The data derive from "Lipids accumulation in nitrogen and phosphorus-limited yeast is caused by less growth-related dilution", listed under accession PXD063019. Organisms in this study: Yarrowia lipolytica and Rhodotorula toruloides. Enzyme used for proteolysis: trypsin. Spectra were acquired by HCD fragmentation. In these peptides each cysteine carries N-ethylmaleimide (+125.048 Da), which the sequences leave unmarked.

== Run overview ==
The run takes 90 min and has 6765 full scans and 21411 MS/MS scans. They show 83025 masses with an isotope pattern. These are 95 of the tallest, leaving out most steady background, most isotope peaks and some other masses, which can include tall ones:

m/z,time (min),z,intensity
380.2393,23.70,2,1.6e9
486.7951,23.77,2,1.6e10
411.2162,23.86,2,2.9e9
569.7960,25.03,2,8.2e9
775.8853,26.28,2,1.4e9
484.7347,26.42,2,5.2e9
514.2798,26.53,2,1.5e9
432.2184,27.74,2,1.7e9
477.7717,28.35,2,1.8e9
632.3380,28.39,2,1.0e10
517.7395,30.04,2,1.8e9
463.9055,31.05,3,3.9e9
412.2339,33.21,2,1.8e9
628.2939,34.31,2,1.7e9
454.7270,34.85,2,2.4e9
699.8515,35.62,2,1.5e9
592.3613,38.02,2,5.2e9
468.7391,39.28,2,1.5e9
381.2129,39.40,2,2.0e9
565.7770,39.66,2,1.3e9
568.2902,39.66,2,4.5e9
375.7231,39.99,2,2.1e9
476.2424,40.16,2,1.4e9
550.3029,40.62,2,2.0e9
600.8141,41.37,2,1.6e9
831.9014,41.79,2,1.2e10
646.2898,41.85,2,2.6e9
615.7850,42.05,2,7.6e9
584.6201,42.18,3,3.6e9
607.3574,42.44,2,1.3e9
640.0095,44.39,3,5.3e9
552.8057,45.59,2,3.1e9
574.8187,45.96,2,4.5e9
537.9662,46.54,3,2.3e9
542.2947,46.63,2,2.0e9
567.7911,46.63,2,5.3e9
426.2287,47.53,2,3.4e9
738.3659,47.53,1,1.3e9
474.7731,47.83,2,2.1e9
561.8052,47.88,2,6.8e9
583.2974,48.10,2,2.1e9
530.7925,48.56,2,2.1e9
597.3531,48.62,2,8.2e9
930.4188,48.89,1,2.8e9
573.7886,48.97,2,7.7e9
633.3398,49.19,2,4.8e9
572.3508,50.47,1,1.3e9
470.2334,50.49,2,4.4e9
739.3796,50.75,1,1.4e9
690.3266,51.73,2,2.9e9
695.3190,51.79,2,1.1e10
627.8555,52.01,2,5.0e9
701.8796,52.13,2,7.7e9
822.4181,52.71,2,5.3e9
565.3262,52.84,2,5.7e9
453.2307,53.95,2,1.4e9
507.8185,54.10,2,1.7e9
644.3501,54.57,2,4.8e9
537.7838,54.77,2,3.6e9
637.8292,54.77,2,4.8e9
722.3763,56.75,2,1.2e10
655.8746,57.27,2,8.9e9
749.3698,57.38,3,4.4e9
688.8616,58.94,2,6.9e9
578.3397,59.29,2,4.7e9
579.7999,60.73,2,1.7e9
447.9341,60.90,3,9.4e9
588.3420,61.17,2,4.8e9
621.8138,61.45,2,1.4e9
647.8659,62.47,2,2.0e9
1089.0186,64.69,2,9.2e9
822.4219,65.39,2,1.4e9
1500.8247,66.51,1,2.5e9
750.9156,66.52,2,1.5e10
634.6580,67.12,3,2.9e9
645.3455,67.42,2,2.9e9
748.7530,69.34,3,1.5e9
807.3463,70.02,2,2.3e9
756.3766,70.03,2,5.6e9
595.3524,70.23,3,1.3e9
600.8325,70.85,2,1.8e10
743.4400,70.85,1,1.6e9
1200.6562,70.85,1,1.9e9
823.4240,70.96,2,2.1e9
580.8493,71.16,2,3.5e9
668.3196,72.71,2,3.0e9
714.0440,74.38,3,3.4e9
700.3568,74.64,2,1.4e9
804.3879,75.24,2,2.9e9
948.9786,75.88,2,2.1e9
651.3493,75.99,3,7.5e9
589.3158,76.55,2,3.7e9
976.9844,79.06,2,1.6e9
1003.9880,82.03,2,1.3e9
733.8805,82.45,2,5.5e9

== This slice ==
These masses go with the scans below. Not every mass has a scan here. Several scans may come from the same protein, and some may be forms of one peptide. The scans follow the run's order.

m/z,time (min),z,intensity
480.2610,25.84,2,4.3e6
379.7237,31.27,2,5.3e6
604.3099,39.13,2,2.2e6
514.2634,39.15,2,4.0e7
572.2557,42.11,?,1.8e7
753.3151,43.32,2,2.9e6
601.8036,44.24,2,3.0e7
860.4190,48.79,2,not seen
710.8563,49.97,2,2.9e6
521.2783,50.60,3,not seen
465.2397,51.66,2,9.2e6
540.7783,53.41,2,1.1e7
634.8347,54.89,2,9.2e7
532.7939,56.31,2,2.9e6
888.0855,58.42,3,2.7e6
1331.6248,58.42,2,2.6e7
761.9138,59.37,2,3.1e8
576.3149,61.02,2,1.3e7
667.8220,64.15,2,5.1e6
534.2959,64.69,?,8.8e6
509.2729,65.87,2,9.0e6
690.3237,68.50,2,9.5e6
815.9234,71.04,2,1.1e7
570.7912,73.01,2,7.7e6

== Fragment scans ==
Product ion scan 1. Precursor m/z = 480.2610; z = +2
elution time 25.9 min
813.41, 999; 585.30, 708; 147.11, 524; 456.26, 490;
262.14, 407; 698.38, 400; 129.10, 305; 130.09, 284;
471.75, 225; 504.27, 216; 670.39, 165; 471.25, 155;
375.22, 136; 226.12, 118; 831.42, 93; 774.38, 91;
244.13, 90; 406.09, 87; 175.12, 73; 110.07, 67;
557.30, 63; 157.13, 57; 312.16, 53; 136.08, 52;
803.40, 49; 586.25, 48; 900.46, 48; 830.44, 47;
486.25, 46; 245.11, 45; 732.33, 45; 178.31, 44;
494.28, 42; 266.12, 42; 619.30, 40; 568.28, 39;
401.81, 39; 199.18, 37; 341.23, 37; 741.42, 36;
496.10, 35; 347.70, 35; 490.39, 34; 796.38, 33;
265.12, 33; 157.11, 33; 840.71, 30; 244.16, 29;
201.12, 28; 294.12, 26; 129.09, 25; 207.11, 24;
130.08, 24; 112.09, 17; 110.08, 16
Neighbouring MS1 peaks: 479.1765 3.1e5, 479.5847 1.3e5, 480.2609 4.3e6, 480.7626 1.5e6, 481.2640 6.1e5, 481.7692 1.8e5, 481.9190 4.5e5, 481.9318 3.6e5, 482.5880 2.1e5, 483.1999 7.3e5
Fragment assignments: y1 +K at 147.11, y2 +D at 262.14, y3 +L at 375.22, y4 +E at 504.27, y5 +D at 619.30, b3 +RAL at 341.23, b4 +D at 456.26, b5 +E at 585.30, b6 +L at 698.38, b7 +D at 813.41, y1-H2O at 129.10, y1-NH3 at 130.09, y2-H2O at 244.13, y2-NH3 at 245.11, y4-H2O at 486.25, b7-NH3 at 796.38, a5 at 557.30, a6 at 670.39, precursor-H2O^2+ at 471.25, precursor-NH3^2+ at 471.75, imm R-NH3 at 112.09
Top candidate: RALDELDK
Posterior probability: 0.99
Source protein: Phosphatidylinositol-glycan biosynthesis class S protein-domain containing protein (FGENESH: predicted gene_3.275, A0A0K3CAQ4)

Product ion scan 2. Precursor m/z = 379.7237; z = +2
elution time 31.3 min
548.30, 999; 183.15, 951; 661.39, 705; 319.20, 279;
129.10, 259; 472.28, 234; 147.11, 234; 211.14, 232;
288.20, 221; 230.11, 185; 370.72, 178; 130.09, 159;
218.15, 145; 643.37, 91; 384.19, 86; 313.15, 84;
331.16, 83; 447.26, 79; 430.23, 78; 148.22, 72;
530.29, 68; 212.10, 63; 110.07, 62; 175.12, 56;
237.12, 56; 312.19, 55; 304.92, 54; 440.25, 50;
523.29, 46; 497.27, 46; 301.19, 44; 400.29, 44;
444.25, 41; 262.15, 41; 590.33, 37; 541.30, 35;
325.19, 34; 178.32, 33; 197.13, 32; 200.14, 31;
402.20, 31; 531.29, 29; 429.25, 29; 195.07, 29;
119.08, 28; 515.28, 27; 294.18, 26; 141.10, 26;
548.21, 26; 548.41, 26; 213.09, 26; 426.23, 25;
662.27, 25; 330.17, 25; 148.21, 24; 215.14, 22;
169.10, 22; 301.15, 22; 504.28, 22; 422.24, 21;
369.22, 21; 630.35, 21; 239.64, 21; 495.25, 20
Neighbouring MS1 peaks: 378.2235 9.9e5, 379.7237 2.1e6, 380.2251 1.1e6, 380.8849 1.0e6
Fragment assignments: y1 +K at 147.11, y2 +A at 218.15, y3 +T at 319.20, y4 +Q at 447.26, y5 +T at 548.30, y6 +L at 661.39, b2 +PL at 211.14, b3 +T at 312.19, b4 +Q at 440.25, b5 +T at 541.30, y1-H2O at 129.10, y1-NH3 at 130.09, y2-H2O at 200.14, y3-H2O at 301.19, y4-H2O at 429.25, y4-NH3 at 430.23, y5-H2O at 530.29, y6-H2O at 643.37, b3-H2O at 294.18, b4-H2O at 422.24, b5-H2O at 523.29, a2 at 183.15, precursor-H2O^2+ at 370.72, internal-LT-H2O at 197.13, internal-TQ-H2O at 212.10, internal-LT at 215.14, internal-TQ at 230.11, internal-QTA at 301.15, internal-TQT-H2O at 313.15, internal-TQT at 331.16, internal-TQTA at 402.20, internal-LTQT at 444.25
Top candidate: PLTQTAK
Posterior probability: 0.99
Source protein: Ribosome assembly factor mrt4 (FGENESH: predicted gene_1.105, A0A0K3C3U1)

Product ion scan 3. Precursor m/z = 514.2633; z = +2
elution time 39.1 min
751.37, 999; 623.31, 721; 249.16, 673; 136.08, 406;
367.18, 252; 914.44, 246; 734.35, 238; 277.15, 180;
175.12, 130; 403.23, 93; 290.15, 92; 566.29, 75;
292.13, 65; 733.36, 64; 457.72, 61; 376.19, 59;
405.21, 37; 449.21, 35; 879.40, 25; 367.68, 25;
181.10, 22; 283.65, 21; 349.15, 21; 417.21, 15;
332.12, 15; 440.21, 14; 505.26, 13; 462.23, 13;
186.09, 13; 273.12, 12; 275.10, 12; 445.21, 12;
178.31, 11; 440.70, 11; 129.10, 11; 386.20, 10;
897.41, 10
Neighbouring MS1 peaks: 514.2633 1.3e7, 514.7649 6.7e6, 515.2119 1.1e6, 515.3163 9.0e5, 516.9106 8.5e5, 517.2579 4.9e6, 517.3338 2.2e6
Fragment assignments: y1 +R at 175.12, y2 +D at 290.15, y3 +L at 403.23, y4 +Y at 566.29, y4^2+ at 283.65, y5 +G at 623.31, y6 +Q at 751.37, y6^2+ at 376.19, y7 +Y at 914.44, y7^2+ at 457.72, b2 +LY at 277.15, b3 +Q at 405.21, b4 +G at 462.23, y2-NH3 at 273.12, y3-NH3 at 386.20, y6-H2O at 733.36, y6-NH3 at 734.35, y6-H2O^2+ at 367.18, y6-NH3^2+ at 367.68, y7-NH3 at 897.41, y7-NH3^2+ at 449.21, b4-NH3 at 445.21, a2 at 249.16, precursor-H2O^2+ at 505.26, internal-QG at 186.09, internal-YQ at 292.13, internal-YQG at 349.15, imm Y at 136.08
Top candidate: LYQGYLDR
Posterior probability: 0.99
Source protein: Protein RER1 (RHTO0S_25e01442g, A0A061BQI5)

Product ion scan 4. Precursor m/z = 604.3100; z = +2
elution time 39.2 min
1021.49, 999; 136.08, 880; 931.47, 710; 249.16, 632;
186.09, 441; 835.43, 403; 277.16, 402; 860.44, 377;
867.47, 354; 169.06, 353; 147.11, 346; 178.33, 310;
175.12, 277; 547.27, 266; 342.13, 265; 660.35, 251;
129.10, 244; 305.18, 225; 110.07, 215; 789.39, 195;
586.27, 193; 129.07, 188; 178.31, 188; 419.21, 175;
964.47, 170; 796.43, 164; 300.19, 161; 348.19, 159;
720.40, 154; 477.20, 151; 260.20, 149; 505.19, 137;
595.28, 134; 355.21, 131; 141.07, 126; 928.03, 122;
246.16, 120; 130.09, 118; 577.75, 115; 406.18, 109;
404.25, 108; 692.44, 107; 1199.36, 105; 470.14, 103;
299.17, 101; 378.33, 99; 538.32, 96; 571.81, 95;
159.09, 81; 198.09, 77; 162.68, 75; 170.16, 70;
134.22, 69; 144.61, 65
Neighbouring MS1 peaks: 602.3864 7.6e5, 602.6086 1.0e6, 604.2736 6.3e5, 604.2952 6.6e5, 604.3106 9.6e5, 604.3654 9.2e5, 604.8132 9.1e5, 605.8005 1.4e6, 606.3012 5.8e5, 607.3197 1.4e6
Fragment assignments: y1 +R at 175.12, y3 +PM(ox) at 419.21, y4 +Q at 547.27, y5 +I at 660.35, y6 +E at 789.39, y7 +A at 860.44, y8 +A at 931.47, b2 +LY at 277.16, b3 +A at 348.19, y3-CH4SO at 355.21, y8-CH4SO at 867.47, a2 at 249.16, imm Y at 136.08
Top candidate: LYAAEIQPM(ox)R
Posterior probability: 0.99
Source protein: RHTO0S05e07360g1_1 (RHTO0S_05e07360g, A0A061AT84)

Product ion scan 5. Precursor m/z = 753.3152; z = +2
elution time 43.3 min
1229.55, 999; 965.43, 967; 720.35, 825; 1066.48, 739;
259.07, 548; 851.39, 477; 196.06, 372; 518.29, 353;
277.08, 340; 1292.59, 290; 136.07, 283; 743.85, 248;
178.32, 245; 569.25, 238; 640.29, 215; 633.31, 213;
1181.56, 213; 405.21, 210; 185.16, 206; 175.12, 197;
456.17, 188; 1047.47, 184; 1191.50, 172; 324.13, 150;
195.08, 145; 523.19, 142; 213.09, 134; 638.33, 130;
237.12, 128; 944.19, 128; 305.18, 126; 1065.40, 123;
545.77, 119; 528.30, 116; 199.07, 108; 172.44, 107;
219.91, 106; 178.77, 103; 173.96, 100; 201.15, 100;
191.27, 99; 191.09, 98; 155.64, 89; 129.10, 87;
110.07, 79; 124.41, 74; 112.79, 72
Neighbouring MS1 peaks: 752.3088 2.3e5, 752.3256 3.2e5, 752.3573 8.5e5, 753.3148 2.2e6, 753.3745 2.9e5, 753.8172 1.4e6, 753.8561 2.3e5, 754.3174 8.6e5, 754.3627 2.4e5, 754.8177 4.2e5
Fragment assignments: y1 +R at 175.12, y3 +TE at 405.21, y4 +L at 518.29, y5 +D at 633.31, y6 +S at 720.35, y7 +M at 851.39, y8 +N at 965.43, y9 +T at 1066.48, y10 +Y at 1229.55, b2 +EM(ox) at 277.08, b2-CH4SO at 213.09, b2-H2O at 259.07, b4-H2O at 523.19, imm Y at 136.07
Top candidate: EM(ox)YTNMSDLTER
Posterior probability: 0.99
Source protein: 1,4-alpha-glucan-branching enzyme (FGENESH: predicted gene_2.602, A0A0K3CA92)

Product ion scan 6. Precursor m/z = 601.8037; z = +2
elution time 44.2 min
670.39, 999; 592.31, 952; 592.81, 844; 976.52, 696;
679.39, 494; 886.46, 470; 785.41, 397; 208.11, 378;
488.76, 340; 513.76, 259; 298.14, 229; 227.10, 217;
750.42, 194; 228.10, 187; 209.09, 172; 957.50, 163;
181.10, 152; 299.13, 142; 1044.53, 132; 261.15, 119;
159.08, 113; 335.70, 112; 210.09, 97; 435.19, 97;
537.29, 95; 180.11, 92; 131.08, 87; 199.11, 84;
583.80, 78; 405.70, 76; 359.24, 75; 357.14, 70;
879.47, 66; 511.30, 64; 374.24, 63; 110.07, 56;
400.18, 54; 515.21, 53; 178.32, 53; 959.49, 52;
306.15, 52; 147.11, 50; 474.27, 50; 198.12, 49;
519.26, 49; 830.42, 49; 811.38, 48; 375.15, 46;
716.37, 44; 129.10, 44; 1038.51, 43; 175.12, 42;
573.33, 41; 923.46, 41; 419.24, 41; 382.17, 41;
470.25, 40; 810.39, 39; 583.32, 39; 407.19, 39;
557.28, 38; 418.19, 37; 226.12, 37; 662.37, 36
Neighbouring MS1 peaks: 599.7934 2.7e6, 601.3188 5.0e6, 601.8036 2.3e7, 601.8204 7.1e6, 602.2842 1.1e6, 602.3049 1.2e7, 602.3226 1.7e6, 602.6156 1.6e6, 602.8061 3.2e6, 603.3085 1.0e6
Fragment assignments: y1 +R at 175.12, y3 +AL at 359.24, y4 +D at 474.27, y5 +V at 573.33, y6 +P at 670.39, y6^2+ at 335.70, y7 +D at 785.41, y8 +T at 886.46, y9 +A at 957.50, y10 +S at 1044.53, b2 +AS at 159.08, b5 +SAT at 418.19, y9-H2O^2+ at 470.25, y10-H2O^2+ at 513.76, y11-H2O^2+ at 557.28, b3-H2O at 228.10, b4-H2O at 299.13, b5-H2O at 400.18, b6-H2O at 515.21, a2 at 131.08, internal-SATD at 375.15
Top candidate: ASSATDPVDALR
Posterior probability: 0.99
Source protein: Phosphatidylinositol-glycan biosynthesis class S protein-domain containing protein (FGENESH: predicted gene_3.275, A0A0K3CAQ4)

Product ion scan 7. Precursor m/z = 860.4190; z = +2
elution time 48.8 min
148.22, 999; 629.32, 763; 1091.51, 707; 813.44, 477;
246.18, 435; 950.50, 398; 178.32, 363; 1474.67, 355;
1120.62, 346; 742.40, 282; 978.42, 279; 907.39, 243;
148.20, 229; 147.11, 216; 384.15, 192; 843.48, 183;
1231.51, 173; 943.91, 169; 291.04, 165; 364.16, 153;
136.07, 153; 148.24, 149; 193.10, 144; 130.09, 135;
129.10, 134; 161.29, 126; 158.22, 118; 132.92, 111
Fragment assignments: y1 +K at 147.11, y2 +V at 246.18, y6 at 629.32, y8 +AL at 813.44, y9 +H at 950.50, b8 at 907.39, b9 +A at 978.42, b10 +L at 1091.51, y1-H2O at 129.10, y1-NH3 at 130.09, a2 at 193.10, internal-PNGD at 384.15, imm Y at 136.07
Top candidate: GYESYGLHALPNGDVK
Posterior probability: 0.90
Source protein: 1,4-alpha-glucan-branching enzyme (FGENESH: predicted gene_2.602, A0A0K3CA92)

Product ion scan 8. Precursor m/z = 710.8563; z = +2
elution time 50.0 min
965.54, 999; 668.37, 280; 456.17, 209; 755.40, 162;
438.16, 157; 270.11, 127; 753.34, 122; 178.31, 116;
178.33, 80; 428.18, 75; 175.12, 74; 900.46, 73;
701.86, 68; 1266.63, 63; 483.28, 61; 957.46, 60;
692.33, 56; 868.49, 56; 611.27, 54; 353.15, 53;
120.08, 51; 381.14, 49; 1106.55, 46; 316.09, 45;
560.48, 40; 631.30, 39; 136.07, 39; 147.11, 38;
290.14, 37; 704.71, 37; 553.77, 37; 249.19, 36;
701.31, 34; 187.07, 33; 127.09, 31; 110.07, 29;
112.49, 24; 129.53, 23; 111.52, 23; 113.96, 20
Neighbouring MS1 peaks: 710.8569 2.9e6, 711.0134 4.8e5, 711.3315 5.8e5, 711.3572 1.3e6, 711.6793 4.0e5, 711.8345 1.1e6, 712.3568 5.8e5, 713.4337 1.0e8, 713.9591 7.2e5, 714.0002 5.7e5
Fragment assignments: y1 +R at 175.12, y2 +D at 290.14, y6 at 668.37, y7 +S at 755.40, y8 +L at 868.49, y9 +P at 965.54, y9^2+ at 483.28, y12 +DGE at 1266.63, b3 +GPD at 270.11, b5 +GE at 456.17, b8 +PLS at 753.34, b5-H2O at 438.16, a2 at 127.09, a5 at 428.18, internal-GE at 187.07
Top candidate: GPDGEPLSPPAIDR
Posterior probability: 0.99
Source protein: FGENESH: predicted gene_6.241 protein (FGENESH: predicted gene_6.241, A0A0K3CEU1)

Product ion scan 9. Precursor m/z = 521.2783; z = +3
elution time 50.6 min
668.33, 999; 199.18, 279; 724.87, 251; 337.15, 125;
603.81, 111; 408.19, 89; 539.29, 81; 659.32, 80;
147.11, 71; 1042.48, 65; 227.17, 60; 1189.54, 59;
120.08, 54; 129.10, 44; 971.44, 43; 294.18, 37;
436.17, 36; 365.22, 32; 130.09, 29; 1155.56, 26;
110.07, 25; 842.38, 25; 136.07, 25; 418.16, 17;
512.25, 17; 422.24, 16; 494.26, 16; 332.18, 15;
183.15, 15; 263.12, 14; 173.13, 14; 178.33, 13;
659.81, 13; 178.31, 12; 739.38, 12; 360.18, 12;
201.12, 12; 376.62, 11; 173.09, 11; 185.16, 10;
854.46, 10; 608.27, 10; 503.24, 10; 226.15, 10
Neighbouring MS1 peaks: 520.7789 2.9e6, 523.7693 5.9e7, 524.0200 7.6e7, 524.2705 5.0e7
Fragment assignments: y1 +K at 147.11, y2 +F at 294.18, y3 +A at 365.22, y4 +E at 494.26, y9^2+ at 539.29, y10^2+ +E at 603.81, y11^2+ +E at 668.33, y12^2+ +I at 724.87, b2 +LI at 227.17, y1-H2O at 129.10, y1-NH3 at 130.09, y11-H2O^2+ at 659.32, y11-NH3^2+ at 659.81, a2 at 199.18, imm F at 120.08
Top candidate: LIEEVREQAEAFK
Posterior probability: 0.99
Source protein: Ribosome assembly factor mrt4 (FGENESH: predicted gene_1.105, A0A0K3C3U1)

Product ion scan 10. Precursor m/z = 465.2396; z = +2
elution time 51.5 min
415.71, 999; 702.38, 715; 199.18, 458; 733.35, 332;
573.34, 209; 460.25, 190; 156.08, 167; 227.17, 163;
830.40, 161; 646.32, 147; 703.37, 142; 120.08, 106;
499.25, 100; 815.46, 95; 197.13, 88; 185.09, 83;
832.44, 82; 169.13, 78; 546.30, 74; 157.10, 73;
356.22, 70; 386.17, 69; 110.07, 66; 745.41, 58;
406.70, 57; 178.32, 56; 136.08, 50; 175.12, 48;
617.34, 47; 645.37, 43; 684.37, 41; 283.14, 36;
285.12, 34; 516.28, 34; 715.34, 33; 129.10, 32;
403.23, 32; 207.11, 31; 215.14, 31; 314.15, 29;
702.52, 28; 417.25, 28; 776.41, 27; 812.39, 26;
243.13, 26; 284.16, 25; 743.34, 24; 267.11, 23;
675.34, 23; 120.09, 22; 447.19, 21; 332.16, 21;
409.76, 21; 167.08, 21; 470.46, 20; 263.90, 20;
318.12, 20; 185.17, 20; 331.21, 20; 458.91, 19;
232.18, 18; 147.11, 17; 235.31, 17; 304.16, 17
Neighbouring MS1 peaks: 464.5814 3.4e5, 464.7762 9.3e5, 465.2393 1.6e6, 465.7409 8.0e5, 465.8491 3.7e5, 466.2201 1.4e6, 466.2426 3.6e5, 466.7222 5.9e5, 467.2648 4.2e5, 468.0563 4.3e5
Fragment assignments: y1 +H at 156.08, y2 +E at 285.12, y3 +T at 386.17, y4 +L at 499.25, y5 +F at 646.32, y6 +S at 733.35, y7 +P at 830.40, y7^2+ at 415.71, b2 +VP at 197.13, b3 +S at 284.16, y2-H2O at 267.11, y6-H2O at 715.34, y7-H2O at 812.39, y7-H2O^2+ at 406.70, a2 at 169.13, internal-PS-CO at 157.10, internal-PS-H2O at 167.08, internal-PS at 185.09, internal-LT at 215.14, internal-PSF-H2O at 314.15, internal-PSF at 332.16, internal-PSFLTE at 675.34, imm H at 110.07, imm F at 120.08
Top candidate: VPSFLTEH
Posterior probability: 0.99
Source protein: Nucleoporin Nup120/160-domain containing protein (FGENESH: predicted gene_9.395, A0A0K3CJT4)

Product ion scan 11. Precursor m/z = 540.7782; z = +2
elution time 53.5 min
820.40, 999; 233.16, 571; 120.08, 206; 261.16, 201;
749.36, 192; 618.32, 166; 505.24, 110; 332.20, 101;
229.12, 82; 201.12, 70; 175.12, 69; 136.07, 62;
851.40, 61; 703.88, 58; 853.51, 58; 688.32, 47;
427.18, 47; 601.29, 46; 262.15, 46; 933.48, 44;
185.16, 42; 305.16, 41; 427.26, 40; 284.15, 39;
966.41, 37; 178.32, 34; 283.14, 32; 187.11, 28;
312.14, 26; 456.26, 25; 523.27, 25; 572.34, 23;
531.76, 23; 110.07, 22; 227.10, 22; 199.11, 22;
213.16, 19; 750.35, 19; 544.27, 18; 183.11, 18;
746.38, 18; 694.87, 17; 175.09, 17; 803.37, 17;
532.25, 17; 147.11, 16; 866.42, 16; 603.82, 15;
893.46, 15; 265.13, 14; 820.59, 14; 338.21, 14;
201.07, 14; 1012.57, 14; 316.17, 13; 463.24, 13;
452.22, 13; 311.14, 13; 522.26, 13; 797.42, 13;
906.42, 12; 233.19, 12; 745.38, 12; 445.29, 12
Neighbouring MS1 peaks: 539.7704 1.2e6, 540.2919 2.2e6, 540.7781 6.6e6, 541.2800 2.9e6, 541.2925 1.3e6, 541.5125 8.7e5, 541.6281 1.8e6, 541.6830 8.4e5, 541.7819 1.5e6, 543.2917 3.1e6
Fragment assignments: y1 +R at 175.12, y2 +S at 262.15, y4 +NE at 505.24, y5 +L at 618.32, y6 +M at 749.36, y7 +A at 820.40, y8 +I at 933.48, b2 +FI at 261.16, b3 +A at 332.20, b4 +M at 463.24, y5-NH3 at 601.29, y7-NH3 at 803.37, a2 at 233.16, internal-IAM at 316.17, imm F at 120.08
Top candidate: FIAMLNESR
Posterior probability: 0.99
Source protein: Nucleoporin Nup120/160-domain containing protein (FGENESH: predicted gene_9.395, A0A0K3CJT4)

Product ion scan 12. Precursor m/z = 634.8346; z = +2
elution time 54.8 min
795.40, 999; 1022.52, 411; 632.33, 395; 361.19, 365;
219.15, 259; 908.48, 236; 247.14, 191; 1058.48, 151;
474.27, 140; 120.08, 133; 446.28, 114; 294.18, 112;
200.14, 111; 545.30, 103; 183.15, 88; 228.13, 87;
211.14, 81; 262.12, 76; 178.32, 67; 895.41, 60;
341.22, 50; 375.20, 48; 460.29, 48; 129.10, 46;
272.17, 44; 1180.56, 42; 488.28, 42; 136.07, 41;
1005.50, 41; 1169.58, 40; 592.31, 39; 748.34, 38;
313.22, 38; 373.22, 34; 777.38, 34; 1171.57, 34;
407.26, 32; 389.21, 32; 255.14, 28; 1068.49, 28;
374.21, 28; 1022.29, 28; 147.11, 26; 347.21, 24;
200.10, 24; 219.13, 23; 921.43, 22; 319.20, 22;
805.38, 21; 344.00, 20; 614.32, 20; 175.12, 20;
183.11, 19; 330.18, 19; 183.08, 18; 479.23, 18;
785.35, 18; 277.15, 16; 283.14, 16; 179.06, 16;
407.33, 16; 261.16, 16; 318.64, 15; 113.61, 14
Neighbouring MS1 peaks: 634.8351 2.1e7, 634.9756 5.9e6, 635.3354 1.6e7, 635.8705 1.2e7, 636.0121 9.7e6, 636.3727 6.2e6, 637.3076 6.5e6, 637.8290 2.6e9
Fragment assignments: y1 +R at 175.12, y2 +P at 272.17, y3 +T at 373.22, y5 +AT at 545.30, y6 +S at 632.33, y8 +IY at 908.48, y9 +N at 1022.52, y10 +F at 1169.58, b2 +VF at 247.14, b3 +N at 361.19, b4 +I at 474.27, b7 +YSA at 795.40, y2-NH3 at 255.14, y6-H2O at 614.32, y9-NH3 at 1005.50, a2 at 219.15, a4 at 446.28, internal-NI-CO at 200.14, internal-NI at 228.13, internal-FN at 262.12, internal-IY at 277.15, internal-FNI at 375.20, imm F at 120.08, imm Y at 136.07
Top candidate: VFNIYSATTPR
Posterior probability: 0.99
Source protein: BY PROTMAP: gi|647395945|emb|CDR37871.1| RHTO0S03e00496g1_1 [Rhodosporidium toruloides] (FGENESH: predicted gene_8.51, A0A0K3CIN2)

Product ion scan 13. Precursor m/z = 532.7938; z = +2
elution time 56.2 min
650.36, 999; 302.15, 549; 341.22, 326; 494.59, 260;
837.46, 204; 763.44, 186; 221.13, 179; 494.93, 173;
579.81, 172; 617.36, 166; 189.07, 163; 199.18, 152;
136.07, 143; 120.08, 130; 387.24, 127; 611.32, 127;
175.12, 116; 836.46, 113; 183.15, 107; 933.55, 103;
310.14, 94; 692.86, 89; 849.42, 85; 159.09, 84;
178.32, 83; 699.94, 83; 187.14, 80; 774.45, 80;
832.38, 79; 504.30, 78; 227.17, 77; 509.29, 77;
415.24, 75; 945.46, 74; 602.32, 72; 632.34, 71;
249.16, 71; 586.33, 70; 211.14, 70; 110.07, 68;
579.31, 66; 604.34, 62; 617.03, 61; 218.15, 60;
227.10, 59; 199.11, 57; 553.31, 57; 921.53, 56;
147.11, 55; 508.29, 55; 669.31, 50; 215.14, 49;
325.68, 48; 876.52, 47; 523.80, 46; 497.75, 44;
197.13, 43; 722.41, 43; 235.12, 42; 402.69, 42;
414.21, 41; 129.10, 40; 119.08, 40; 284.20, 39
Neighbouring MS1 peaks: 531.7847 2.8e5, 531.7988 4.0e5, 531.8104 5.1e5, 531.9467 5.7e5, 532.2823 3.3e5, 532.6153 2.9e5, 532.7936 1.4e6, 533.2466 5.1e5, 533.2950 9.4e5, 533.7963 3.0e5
Fragment assignments: y1 +K at 147.11, y3 +PP at 341.22, y5 +PD at 553.31, y6 +P at 650.36, y6^2+ at 325.68, y7 +L at 763.44, y8 +L at 876.52, y9 +G at 933.55, b2 +MG at 189.07, b3 +L at 302.15, b4 +L at 415.24, y1-H2O at 129.10, y6-H2O at 632.34, a4 at 387.24, precursor-H2O^2+ at 523.80, internal-GLL at 284.20, internal-PPD at 310.14
Top candidate: MGLLPPDPPK
Posterior probability: 0.99
Source protein: Pre-mRNA processing factor 3 (PRP3)-domain containing protein (AAT19DRAFT_13441, A0A2T0AEI5)

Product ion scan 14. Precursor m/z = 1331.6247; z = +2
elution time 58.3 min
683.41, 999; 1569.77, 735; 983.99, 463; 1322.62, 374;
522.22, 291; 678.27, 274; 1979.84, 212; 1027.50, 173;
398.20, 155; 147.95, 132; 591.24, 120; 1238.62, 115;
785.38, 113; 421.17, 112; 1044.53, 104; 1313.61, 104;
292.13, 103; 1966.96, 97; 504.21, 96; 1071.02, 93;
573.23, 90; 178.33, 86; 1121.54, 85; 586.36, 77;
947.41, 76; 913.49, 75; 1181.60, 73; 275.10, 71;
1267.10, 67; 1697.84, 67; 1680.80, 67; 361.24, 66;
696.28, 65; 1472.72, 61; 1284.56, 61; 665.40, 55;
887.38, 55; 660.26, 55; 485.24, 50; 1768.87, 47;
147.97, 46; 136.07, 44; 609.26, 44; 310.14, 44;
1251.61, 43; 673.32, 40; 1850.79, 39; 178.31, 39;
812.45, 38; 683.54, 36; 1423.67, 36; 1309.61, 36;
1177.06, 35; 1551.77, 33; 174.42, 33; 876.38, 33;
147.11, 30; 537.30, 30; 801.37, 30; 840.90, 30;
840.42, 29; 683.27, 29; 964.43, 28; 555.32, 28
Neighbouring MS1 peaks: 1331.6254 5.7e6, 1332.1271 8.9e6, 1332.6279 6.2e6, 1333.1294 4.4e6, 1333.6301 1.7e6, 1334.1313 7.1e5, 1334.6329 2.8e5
Fragment assignments: y1 +K at 147.11, y3 +TL at 361.24, y5 +PQ at 586.36, y6 +P at 683.41, y7 +E at 812.45, y8 +T at 913.49, y9 +M at 1044.53, y10 +H at 1181.60, y11 +G at 1238.62, y13 +SF at 1472.72, y14 +P at 1569.77, y14^2+ at 785.38, y15 +Q at 1697.84, y16 +A at 1768.87, y18 +PT at 1966.96, y18^2+ at 983.99, y19^2+ +S at 1027.50, y20^2+ +S at 1071.02, y21^2+ +T at 1121.54, y23^2+ +YQ at 1267.10, b3 +(ac)-SYQ at 421.17, b4 +T at 522.22, b5 +S at 609.26, b6 +S at 696.28, b17 at 1850.79, b18 +E at 1979.84, y6-H2O at 665.40, y14-H2O at 1551.77, y15-NH3 at 1680.80, y15-H2O^2+ at 840.42, y15-NH3^2+ at 840.90, y22-NH3^2+ at 1177.06, b2-H2O at 275.10, b4-H2O at 504.21, b5-H2O at 591.24, b6-H2O at 678.27, b8-H2O at 876.38, b9-H2O at 947.41, precursor-H2O^2+ at 1322.62, internal-YQ at 292.13, internal-PTAQ at 398.20, internal-PPQTL at 537.30, imm Y at 136.07
Top candidate: (ac)-SYQTSSPTAQPSFGHMTEPPQTLK
Posterior probability: 0.99
Source protein: Ras-related protein Rab-18 (AAT19DRAFT_16806, A0A2T0A4D9)

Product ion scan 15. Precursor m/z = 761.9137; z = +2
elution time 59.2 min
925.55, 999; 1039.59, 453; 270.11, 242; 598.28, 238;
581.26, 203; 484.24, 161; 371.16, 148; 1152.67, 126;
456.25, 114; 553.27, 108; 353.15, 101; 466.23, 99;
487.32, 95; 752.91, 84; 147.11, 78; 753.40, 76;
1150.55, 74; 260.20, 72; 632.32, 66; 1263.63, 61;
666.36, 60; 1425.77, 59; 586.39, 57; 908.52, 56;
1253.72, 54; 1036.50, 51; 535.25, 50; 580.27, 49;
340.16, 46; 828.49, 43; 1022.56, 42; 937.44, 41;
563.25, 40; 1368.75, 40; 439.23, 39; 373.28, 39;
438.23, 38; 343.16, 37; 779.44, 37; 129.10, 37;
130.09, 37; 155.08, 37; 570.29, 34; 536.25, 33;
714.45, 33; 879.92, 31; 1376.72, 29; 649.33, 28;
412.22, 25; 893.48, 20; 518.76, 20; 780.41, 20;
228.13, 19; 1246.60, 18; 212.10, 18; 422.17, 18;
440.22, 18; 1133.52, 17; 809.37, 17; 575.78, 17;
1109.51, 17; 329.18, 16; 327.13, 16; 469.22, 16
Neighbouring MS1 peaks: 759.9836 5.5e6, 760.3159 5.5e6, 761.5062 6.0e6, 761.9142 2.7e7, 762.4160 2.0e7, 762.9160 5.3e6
Fragment assignments: y1 +K at 147.11, y2 +L at 260.20, y3 +L at 373.28, y4 +N at 487.32, y5 +V at 586.39, y6 +Q at 714.45, y7 +N at 828.49, y8 +P at 925.55, y9 +N at 1039.59, y10 +L at 1152.67, y11 +T at 1253.72, y12 +D at 1368.75, y13 +G at 1425.77, b2 +PG at 155.08, b3 +D at 270.11, b4 +T at 371.16, b5 +L at 484.24, b6 +N at 598.28, b8 +PN at 809.37, b9 +Q at 937.44, b10 +V at 1036.50, b11 +N at 1150.55, b12 +L at 1263.63, b13 +L at 1376.72, y1-H2O at 129.10, y1-NH3 at 130.09, y8-NH3 at 908.52, y9-NH3 at 1022.56, b4-H2O at 353.15, b5-H2O at 466.23, b6-H2O at 580.27, b6-NH3 at 581.26, b11-NH3 at 1133.52, b12-NH3 at 1246.60, a4 at 343.16, a5 at 456.25, a6 at 570.29, precursor-H2O^2+ at 752.91, precursor-NH3^2+ at 753.40, internal-NP at 212.10, internal-LN at 228.13, internal-TLN at 329.18, internal-PNQ at 340.16, internal-LNPN at 439.23, internal-PNQVN at 553.27, internal-PNQVNL at 666.36
Top candidate: PGDTLNPNQVNLLK
Posterior probability: 0.99
Source protein: Ribosome assembly factor mrt4 (FGENESH: predicted gene_1.105, A0A0K3C3U1)

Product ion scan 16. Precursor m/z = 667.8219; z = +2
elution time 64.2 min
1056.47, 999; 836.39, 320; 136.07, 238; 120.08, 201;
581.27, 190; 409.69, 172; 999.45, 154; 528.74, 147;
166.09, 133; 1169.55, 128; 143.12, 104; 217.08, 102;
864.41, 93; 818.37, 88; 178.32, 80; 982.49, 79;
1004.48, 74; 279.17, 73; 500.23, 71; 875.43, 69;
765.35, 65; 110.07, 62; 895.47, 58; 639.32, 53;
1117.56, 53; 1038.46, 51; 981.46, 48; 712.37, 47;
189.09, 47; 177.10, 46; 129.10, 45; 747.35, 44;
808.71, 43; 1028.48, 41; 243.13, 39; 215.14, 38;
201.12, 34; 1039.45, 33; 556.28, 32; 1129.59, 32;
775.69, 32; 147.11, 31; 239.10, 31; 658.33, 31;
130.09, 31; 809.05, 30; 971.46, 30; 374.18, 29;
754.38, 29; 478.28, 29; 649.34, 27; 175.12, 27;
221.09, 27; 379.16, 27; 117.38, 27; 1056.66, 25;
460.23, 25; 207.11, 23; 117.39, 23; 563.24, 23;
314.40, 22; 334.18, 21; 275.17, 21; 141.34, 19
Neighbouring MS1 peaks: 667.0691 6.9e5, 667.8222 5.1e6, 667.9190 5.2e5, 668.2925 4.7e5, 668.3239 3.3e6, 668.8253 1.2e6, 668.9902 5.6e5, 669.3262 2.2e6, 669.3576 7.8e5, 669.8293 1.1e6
Fragment assignments: y1 +F at 166.09, y2 +I at 279.17, y7 at 754.38, b5 at 581.27, b7 +PS at 765.35, b8 +A at 836.39, b9 +Y at 999.45, b9^2+ at 500.23, b10 +G at 1056.47, b10^2+ at 528.74, b11 +I at 1169.55, b7-H2O at 747.35, b7-H2O^2+ at 374.18, b8-H2O at 818.37, b8-H2O^2+ at 409.69, b10-H2O at 1038.46, b10-NH3 at 1039.45, a9 at 971.46, a10 at 1028.48, internal-SI at 201.12, internal-YG at 221.09, internal-YGI at 334.18, internal-SAYG at 379.16, imm H at 110.07, imm F at 120.08, imm Y at 136.07
Top candidate: HSINEPSAYGIF
Posterior probability: 0.99
Source protein: BY PROTMAP: gi|647395945|emb|CDR37871.1| RHTO0S03e00496g1_1 [Rhodosporidium toruloides] (FGENESH: predicted gene_8.51, A0A0K3CIN2)

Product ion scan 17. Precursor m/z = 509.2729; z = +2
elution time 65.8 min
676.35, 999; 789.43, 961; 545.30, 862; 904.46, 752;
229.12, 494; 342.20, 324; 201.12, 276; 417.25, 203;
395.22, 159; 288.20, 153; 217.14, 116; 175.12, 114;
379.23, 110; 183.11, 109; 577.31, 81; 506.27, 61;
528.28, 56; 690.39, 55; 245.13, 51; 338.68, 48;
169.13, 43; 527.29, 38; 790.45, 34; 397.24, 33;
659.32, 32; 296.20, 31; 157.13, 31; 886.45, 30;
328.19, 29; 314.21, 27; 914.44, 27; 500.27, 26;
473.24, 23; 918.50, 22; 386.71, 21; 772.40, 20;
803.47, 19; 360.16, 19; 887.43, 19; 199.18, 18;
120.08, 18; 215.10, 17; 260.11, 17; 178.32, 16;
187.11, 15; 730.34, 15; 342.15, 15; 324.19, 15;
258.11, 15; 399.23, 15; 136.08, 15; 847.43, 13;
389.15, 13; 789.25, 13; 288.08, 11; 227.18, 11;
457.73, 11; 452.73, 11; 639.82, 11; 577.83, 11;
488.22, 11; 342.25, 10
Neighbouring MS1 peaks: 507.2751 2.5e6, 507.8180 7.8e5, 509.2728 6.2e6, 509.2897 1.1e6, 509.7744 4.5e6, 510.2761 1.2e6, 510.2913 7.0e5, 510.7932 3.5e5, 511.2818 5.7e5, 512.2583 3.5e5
Fragment assignments: y1 +R at 175.12, y2 +L at 288.20, y3 +E at 417.25, y4 +Q at 545.30, y5 +M at 676.35, y5^2+ at 338.68, y6 +L at 789.43, y6^2+ at 395.22, y7 +D at 904.46, y7^2+ at 452.73, b2 +LD at 229.12, b3 +L at 342.20, b4 +M at 473.24, b6 +QE at 730.34, y3-H2O at 399.23, y4-H2O at 527.29, y4-NH3 at 528.28, y5-NH3 at 659.32, y6-NH3 at 772.40, y6-NH3^2+ at 386.71, y7-H2O at 886.45, y7-NH3 at 887.43, b3-H2O at 324.19, a2 at 201.12, a3 at 314.21, precursor-H2O^2+ at 500.27, internal-LM-CO at 217.14, internal-LM at 245.13, internal-QE at 258.11, internal-MQ at 260.11, internal-DLM at 360.16, internal-MQE at 389.15, internal-DLMQ at 488.22
Top candidate: LDLMQELR
Posterior probability: 0.99
Source protein: 18S rRNA aminocarboxypropyltransferase (FGENESH: predicted gene_3.277, A0A0K3CBP4)

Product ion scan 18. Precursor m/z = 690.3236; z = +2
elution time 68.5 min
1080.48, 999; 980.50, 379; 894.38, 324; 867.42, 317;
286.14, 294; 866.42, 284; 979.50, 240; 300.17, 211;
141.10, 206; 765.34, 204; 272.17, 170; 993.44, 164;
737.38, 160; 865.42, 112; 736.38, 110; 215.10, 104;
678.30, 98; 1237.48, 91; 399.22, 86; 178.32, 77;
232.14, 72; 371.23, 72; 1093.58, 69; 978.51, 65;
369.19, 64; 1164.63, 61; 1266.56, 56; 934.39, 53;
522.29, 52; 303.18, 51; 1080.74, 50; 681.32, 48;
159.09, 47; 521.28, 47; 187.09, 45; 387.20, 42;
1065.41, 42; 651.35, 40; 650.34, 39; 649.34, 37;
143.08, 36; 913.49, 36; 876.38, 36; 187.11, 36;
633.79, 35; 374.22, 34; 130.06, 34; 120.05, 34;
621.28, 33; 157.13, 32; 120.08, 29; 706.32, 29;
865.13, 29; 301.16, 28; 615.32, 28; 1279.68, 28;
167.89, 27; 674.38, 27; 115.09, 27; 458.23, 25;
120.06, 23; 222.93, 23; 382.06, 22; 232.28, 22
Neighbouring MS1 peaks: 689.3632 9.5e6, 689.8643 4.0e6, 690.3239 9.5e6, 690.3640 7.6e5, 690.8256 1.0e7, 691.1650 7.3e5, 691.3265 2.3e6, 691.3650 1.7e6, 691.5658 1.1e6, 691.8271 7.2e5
Fragment assignments: y4 at 621.28, y5 +G at 678.30, y6 +S at 765.34, y7 +E at 894.38, y8 +V at 993.44, y9 +S at 1080.48, y10 +W at 1266.56, y10^2+ at 633.79, b2 +IW at 300.17, b3 +S at 387.20, b5 +VE at 615.32, y7-H2O at 876.38, b3-H2O at 369.19, a2 at 272.17, precursor-H2O^2+ at 681.32, imm F at 120.08, imm W at 159.09
Top candidate: IWSVESGACFR
Posterior probability: 0.99
Source protein: Nucleoporin Nup120/160-domain containing protein (FGENESH: predicted gene_9.395, A0A0K3CJT4)
Further peaks fit a co-eluting peptide: VDALLESQFAAGR (2+), giving b2 at 215.10, y2 at 232.14, b3 at 286.14, y3 at 303.18, y4 at 374.22, b4 at 399.22, y5 at 521.28, y6 at 649.34, y7 at 736.38, y8 at 865.42, y9 at 978.51

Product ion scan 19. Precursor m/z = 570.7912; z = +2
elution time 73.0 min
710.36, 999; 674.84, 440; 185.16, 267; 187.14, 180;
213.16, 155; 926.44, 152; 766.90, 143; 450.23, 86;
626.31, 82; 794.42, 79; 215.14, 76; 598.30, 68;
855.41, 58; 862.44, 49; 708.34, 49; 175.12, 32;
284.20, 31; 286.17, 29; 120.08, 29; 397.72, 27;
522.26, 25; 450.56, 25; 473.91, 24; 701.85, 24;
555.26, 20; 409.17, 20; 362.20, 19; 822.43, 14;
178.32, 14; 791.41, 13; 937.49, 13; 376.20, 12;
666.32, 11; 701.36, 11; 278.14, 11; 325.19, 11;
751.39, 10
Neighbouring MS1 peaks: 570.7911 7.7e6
Fragment assignments: y3 +M(ox)DK at 409.17, y4 +L at 522.26, y5 +W at 708.34, y6 +F at 855.41, y7 +A at 926.44, b2 +TL at 215.14, b3 +A at 286.17, y6-CH4SO at 791.41, y7-CH4SO at 862.44, a2 at 187.14, imm F at 120.08
Top candidate: TLAFWLM(ox)DK
Posterior probability: 0.99
Source protein: 1,4-alpha-glucan-branching enzyme (FGENESH: predicted gene_2.602, A0A0K3CA92)

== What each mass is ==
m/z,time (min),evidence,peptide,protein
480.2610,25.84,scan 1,RALDELDK,Phosphatidylinositol-glycan biosynthesis class S protein-domain containing protein (A0A0K3CAQ4)
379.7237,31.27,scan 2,PLTQTAK,Ribosome assembly factor mrt4 (A0A0K3C3U1)
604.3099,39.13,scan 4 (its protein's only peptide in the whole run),LYAAEIQPM(ox)R,RHTO0S05e07360g1_1 (A0A061AT84) (rests on one peptide)
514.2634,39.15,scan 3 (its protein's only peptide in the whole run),LYQGYLDR,Protein RER1 (A0A061BQI5) (rests on one peptide)
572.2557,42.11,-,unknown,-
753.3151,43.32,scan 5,EM(ox)YTNMSDLTER,"1,4-alpha-glucan-branching enzyme (A0A0K3CA92)"
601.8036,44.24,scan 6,ASSATDPVDALR,Phosphatidylinositol-glycan biosynthesis class S protein-domain containing protein (A0A0K3CAQ4)
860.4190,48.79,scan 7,GYESYGLHALPNGDVK,"1,4-alpha-glucan-branching enzyme (A0A0K3CA92)"
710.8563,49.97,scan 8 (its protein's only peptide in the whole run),GPDGEPLSPPAIDR,FGENESH: predicted gene_6.241 protein (A0A0K3CEU1) (rests on one peptide)
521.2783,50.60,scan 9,LIEEVREQAEAFK,Ribosome assembly factor mrt4 (A0A0K3C3U1)
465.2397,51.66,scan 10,VPSFLTEH,Nucleoporin Nup120/160-domain containing protein (A0A0K3CJT4)
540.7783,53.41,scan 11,FIAMLNESR,Nucleoporin Nup120/160-domain containing protein (A0A0K3CJT4)
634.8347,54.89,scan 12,VFNIYSATTPR,BY PROTMAP: gi|647395945|emb|CDR37871.1| RHTO0S03e00496g1_1 [Rhodosporidium toruloides] (A0A0K3CIN2)
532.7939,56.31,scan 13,MGLLPPDPPK,Pre-mRNA processing factor 3 (PRP3)-domain containing protein (A0A2T0AEI5)
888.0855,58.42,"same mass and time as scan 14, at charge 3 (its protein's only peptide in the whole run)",(ac)-SYQTSSPTAQPSFGHMTEPPQTLK,Ras-related protein Rab-18 (A0A2T0A4D9) (rests on one peptide)
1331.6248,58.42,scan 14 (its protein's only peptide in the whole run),(ac)-SYQTSSPTAQPSFGHMTEPPQTLK,Ras-related protein Rab-18 (A0A2T0A4D9) (rests on one peptide)
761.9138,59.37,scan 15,PGDTLNPNQVNLLK,Ribosome assembly factor mrt4 (A0A0K3C3U1)
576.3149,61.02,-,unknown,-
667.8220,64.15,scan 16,HSINEPSAYGIF,BY PROTMAP: gi|647395945|emb|CDR37871.1| RHTO0S03e00496g1_1 [Rhodosporidium toruloides] (A0A0K3CIN2)
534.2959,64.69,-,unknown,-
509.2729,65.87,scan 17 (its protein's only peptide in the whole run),LDLMQELR,18S rRNA aminocarboxypropyltransferase (A0A0K3CBP4) (rests on one peptide)
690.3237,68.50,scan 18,IWSVESGACFR,Nucleoporin Nup120/160-domain containing protein (A0A0K3CJT4)
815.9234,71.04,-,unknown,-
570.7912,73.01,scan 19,TLAFWLM(ox)DK,"1,4-alpha-glucan-branching enzyme (A0A0K3CA92)"

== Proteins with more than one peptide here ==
- Scans 1 and 6: 2 peptides of Phosphatidylinositol-glycan biosynthesis class S protein-domain containing protein (FGENESH: predicted gene_3.275, A0A0K3CAQ4). These scans cover residues 327-346 of its 797 residues.
- Scans 2, 9 and 15: 3 peptides of Ribosome assembly factor mrt4 (FGENESH: predicted gene_1.105, A0A0K3C3U1). These scans cover residues 11-17, 26-38 and 182-195 of its 229 residues.
- Scans 5, 7 and 19: 3 peptides of 1,4-alpha-glucan-branching enzyme (FGENESH: predicted gene_2.602, A0A0K3CA92). These scans cover residues 64-79 and 485-505 of its 693 residues.
- Scans 10, 11 and 18: 3 peptides of Nucleoporin Nup120/160-domain containing protein (FGENESH: predicted gene_9.395, A0A0K3CJT4). These scans cover residues 365-375, 651-659 and 1477-1484 of its 1580 residues.
- Scans 12 and 16: 2 peptides of BY PROTMAP: gi|647395945|emb|CDR37871.1| RHTO0S03e00496g1_1 [Rhodosporidium toruloides] (FGENESH: predicted gene_8.51, A0A0K3CIN2). These scans cover residues 128-138 and 167-178 of its 681 residues.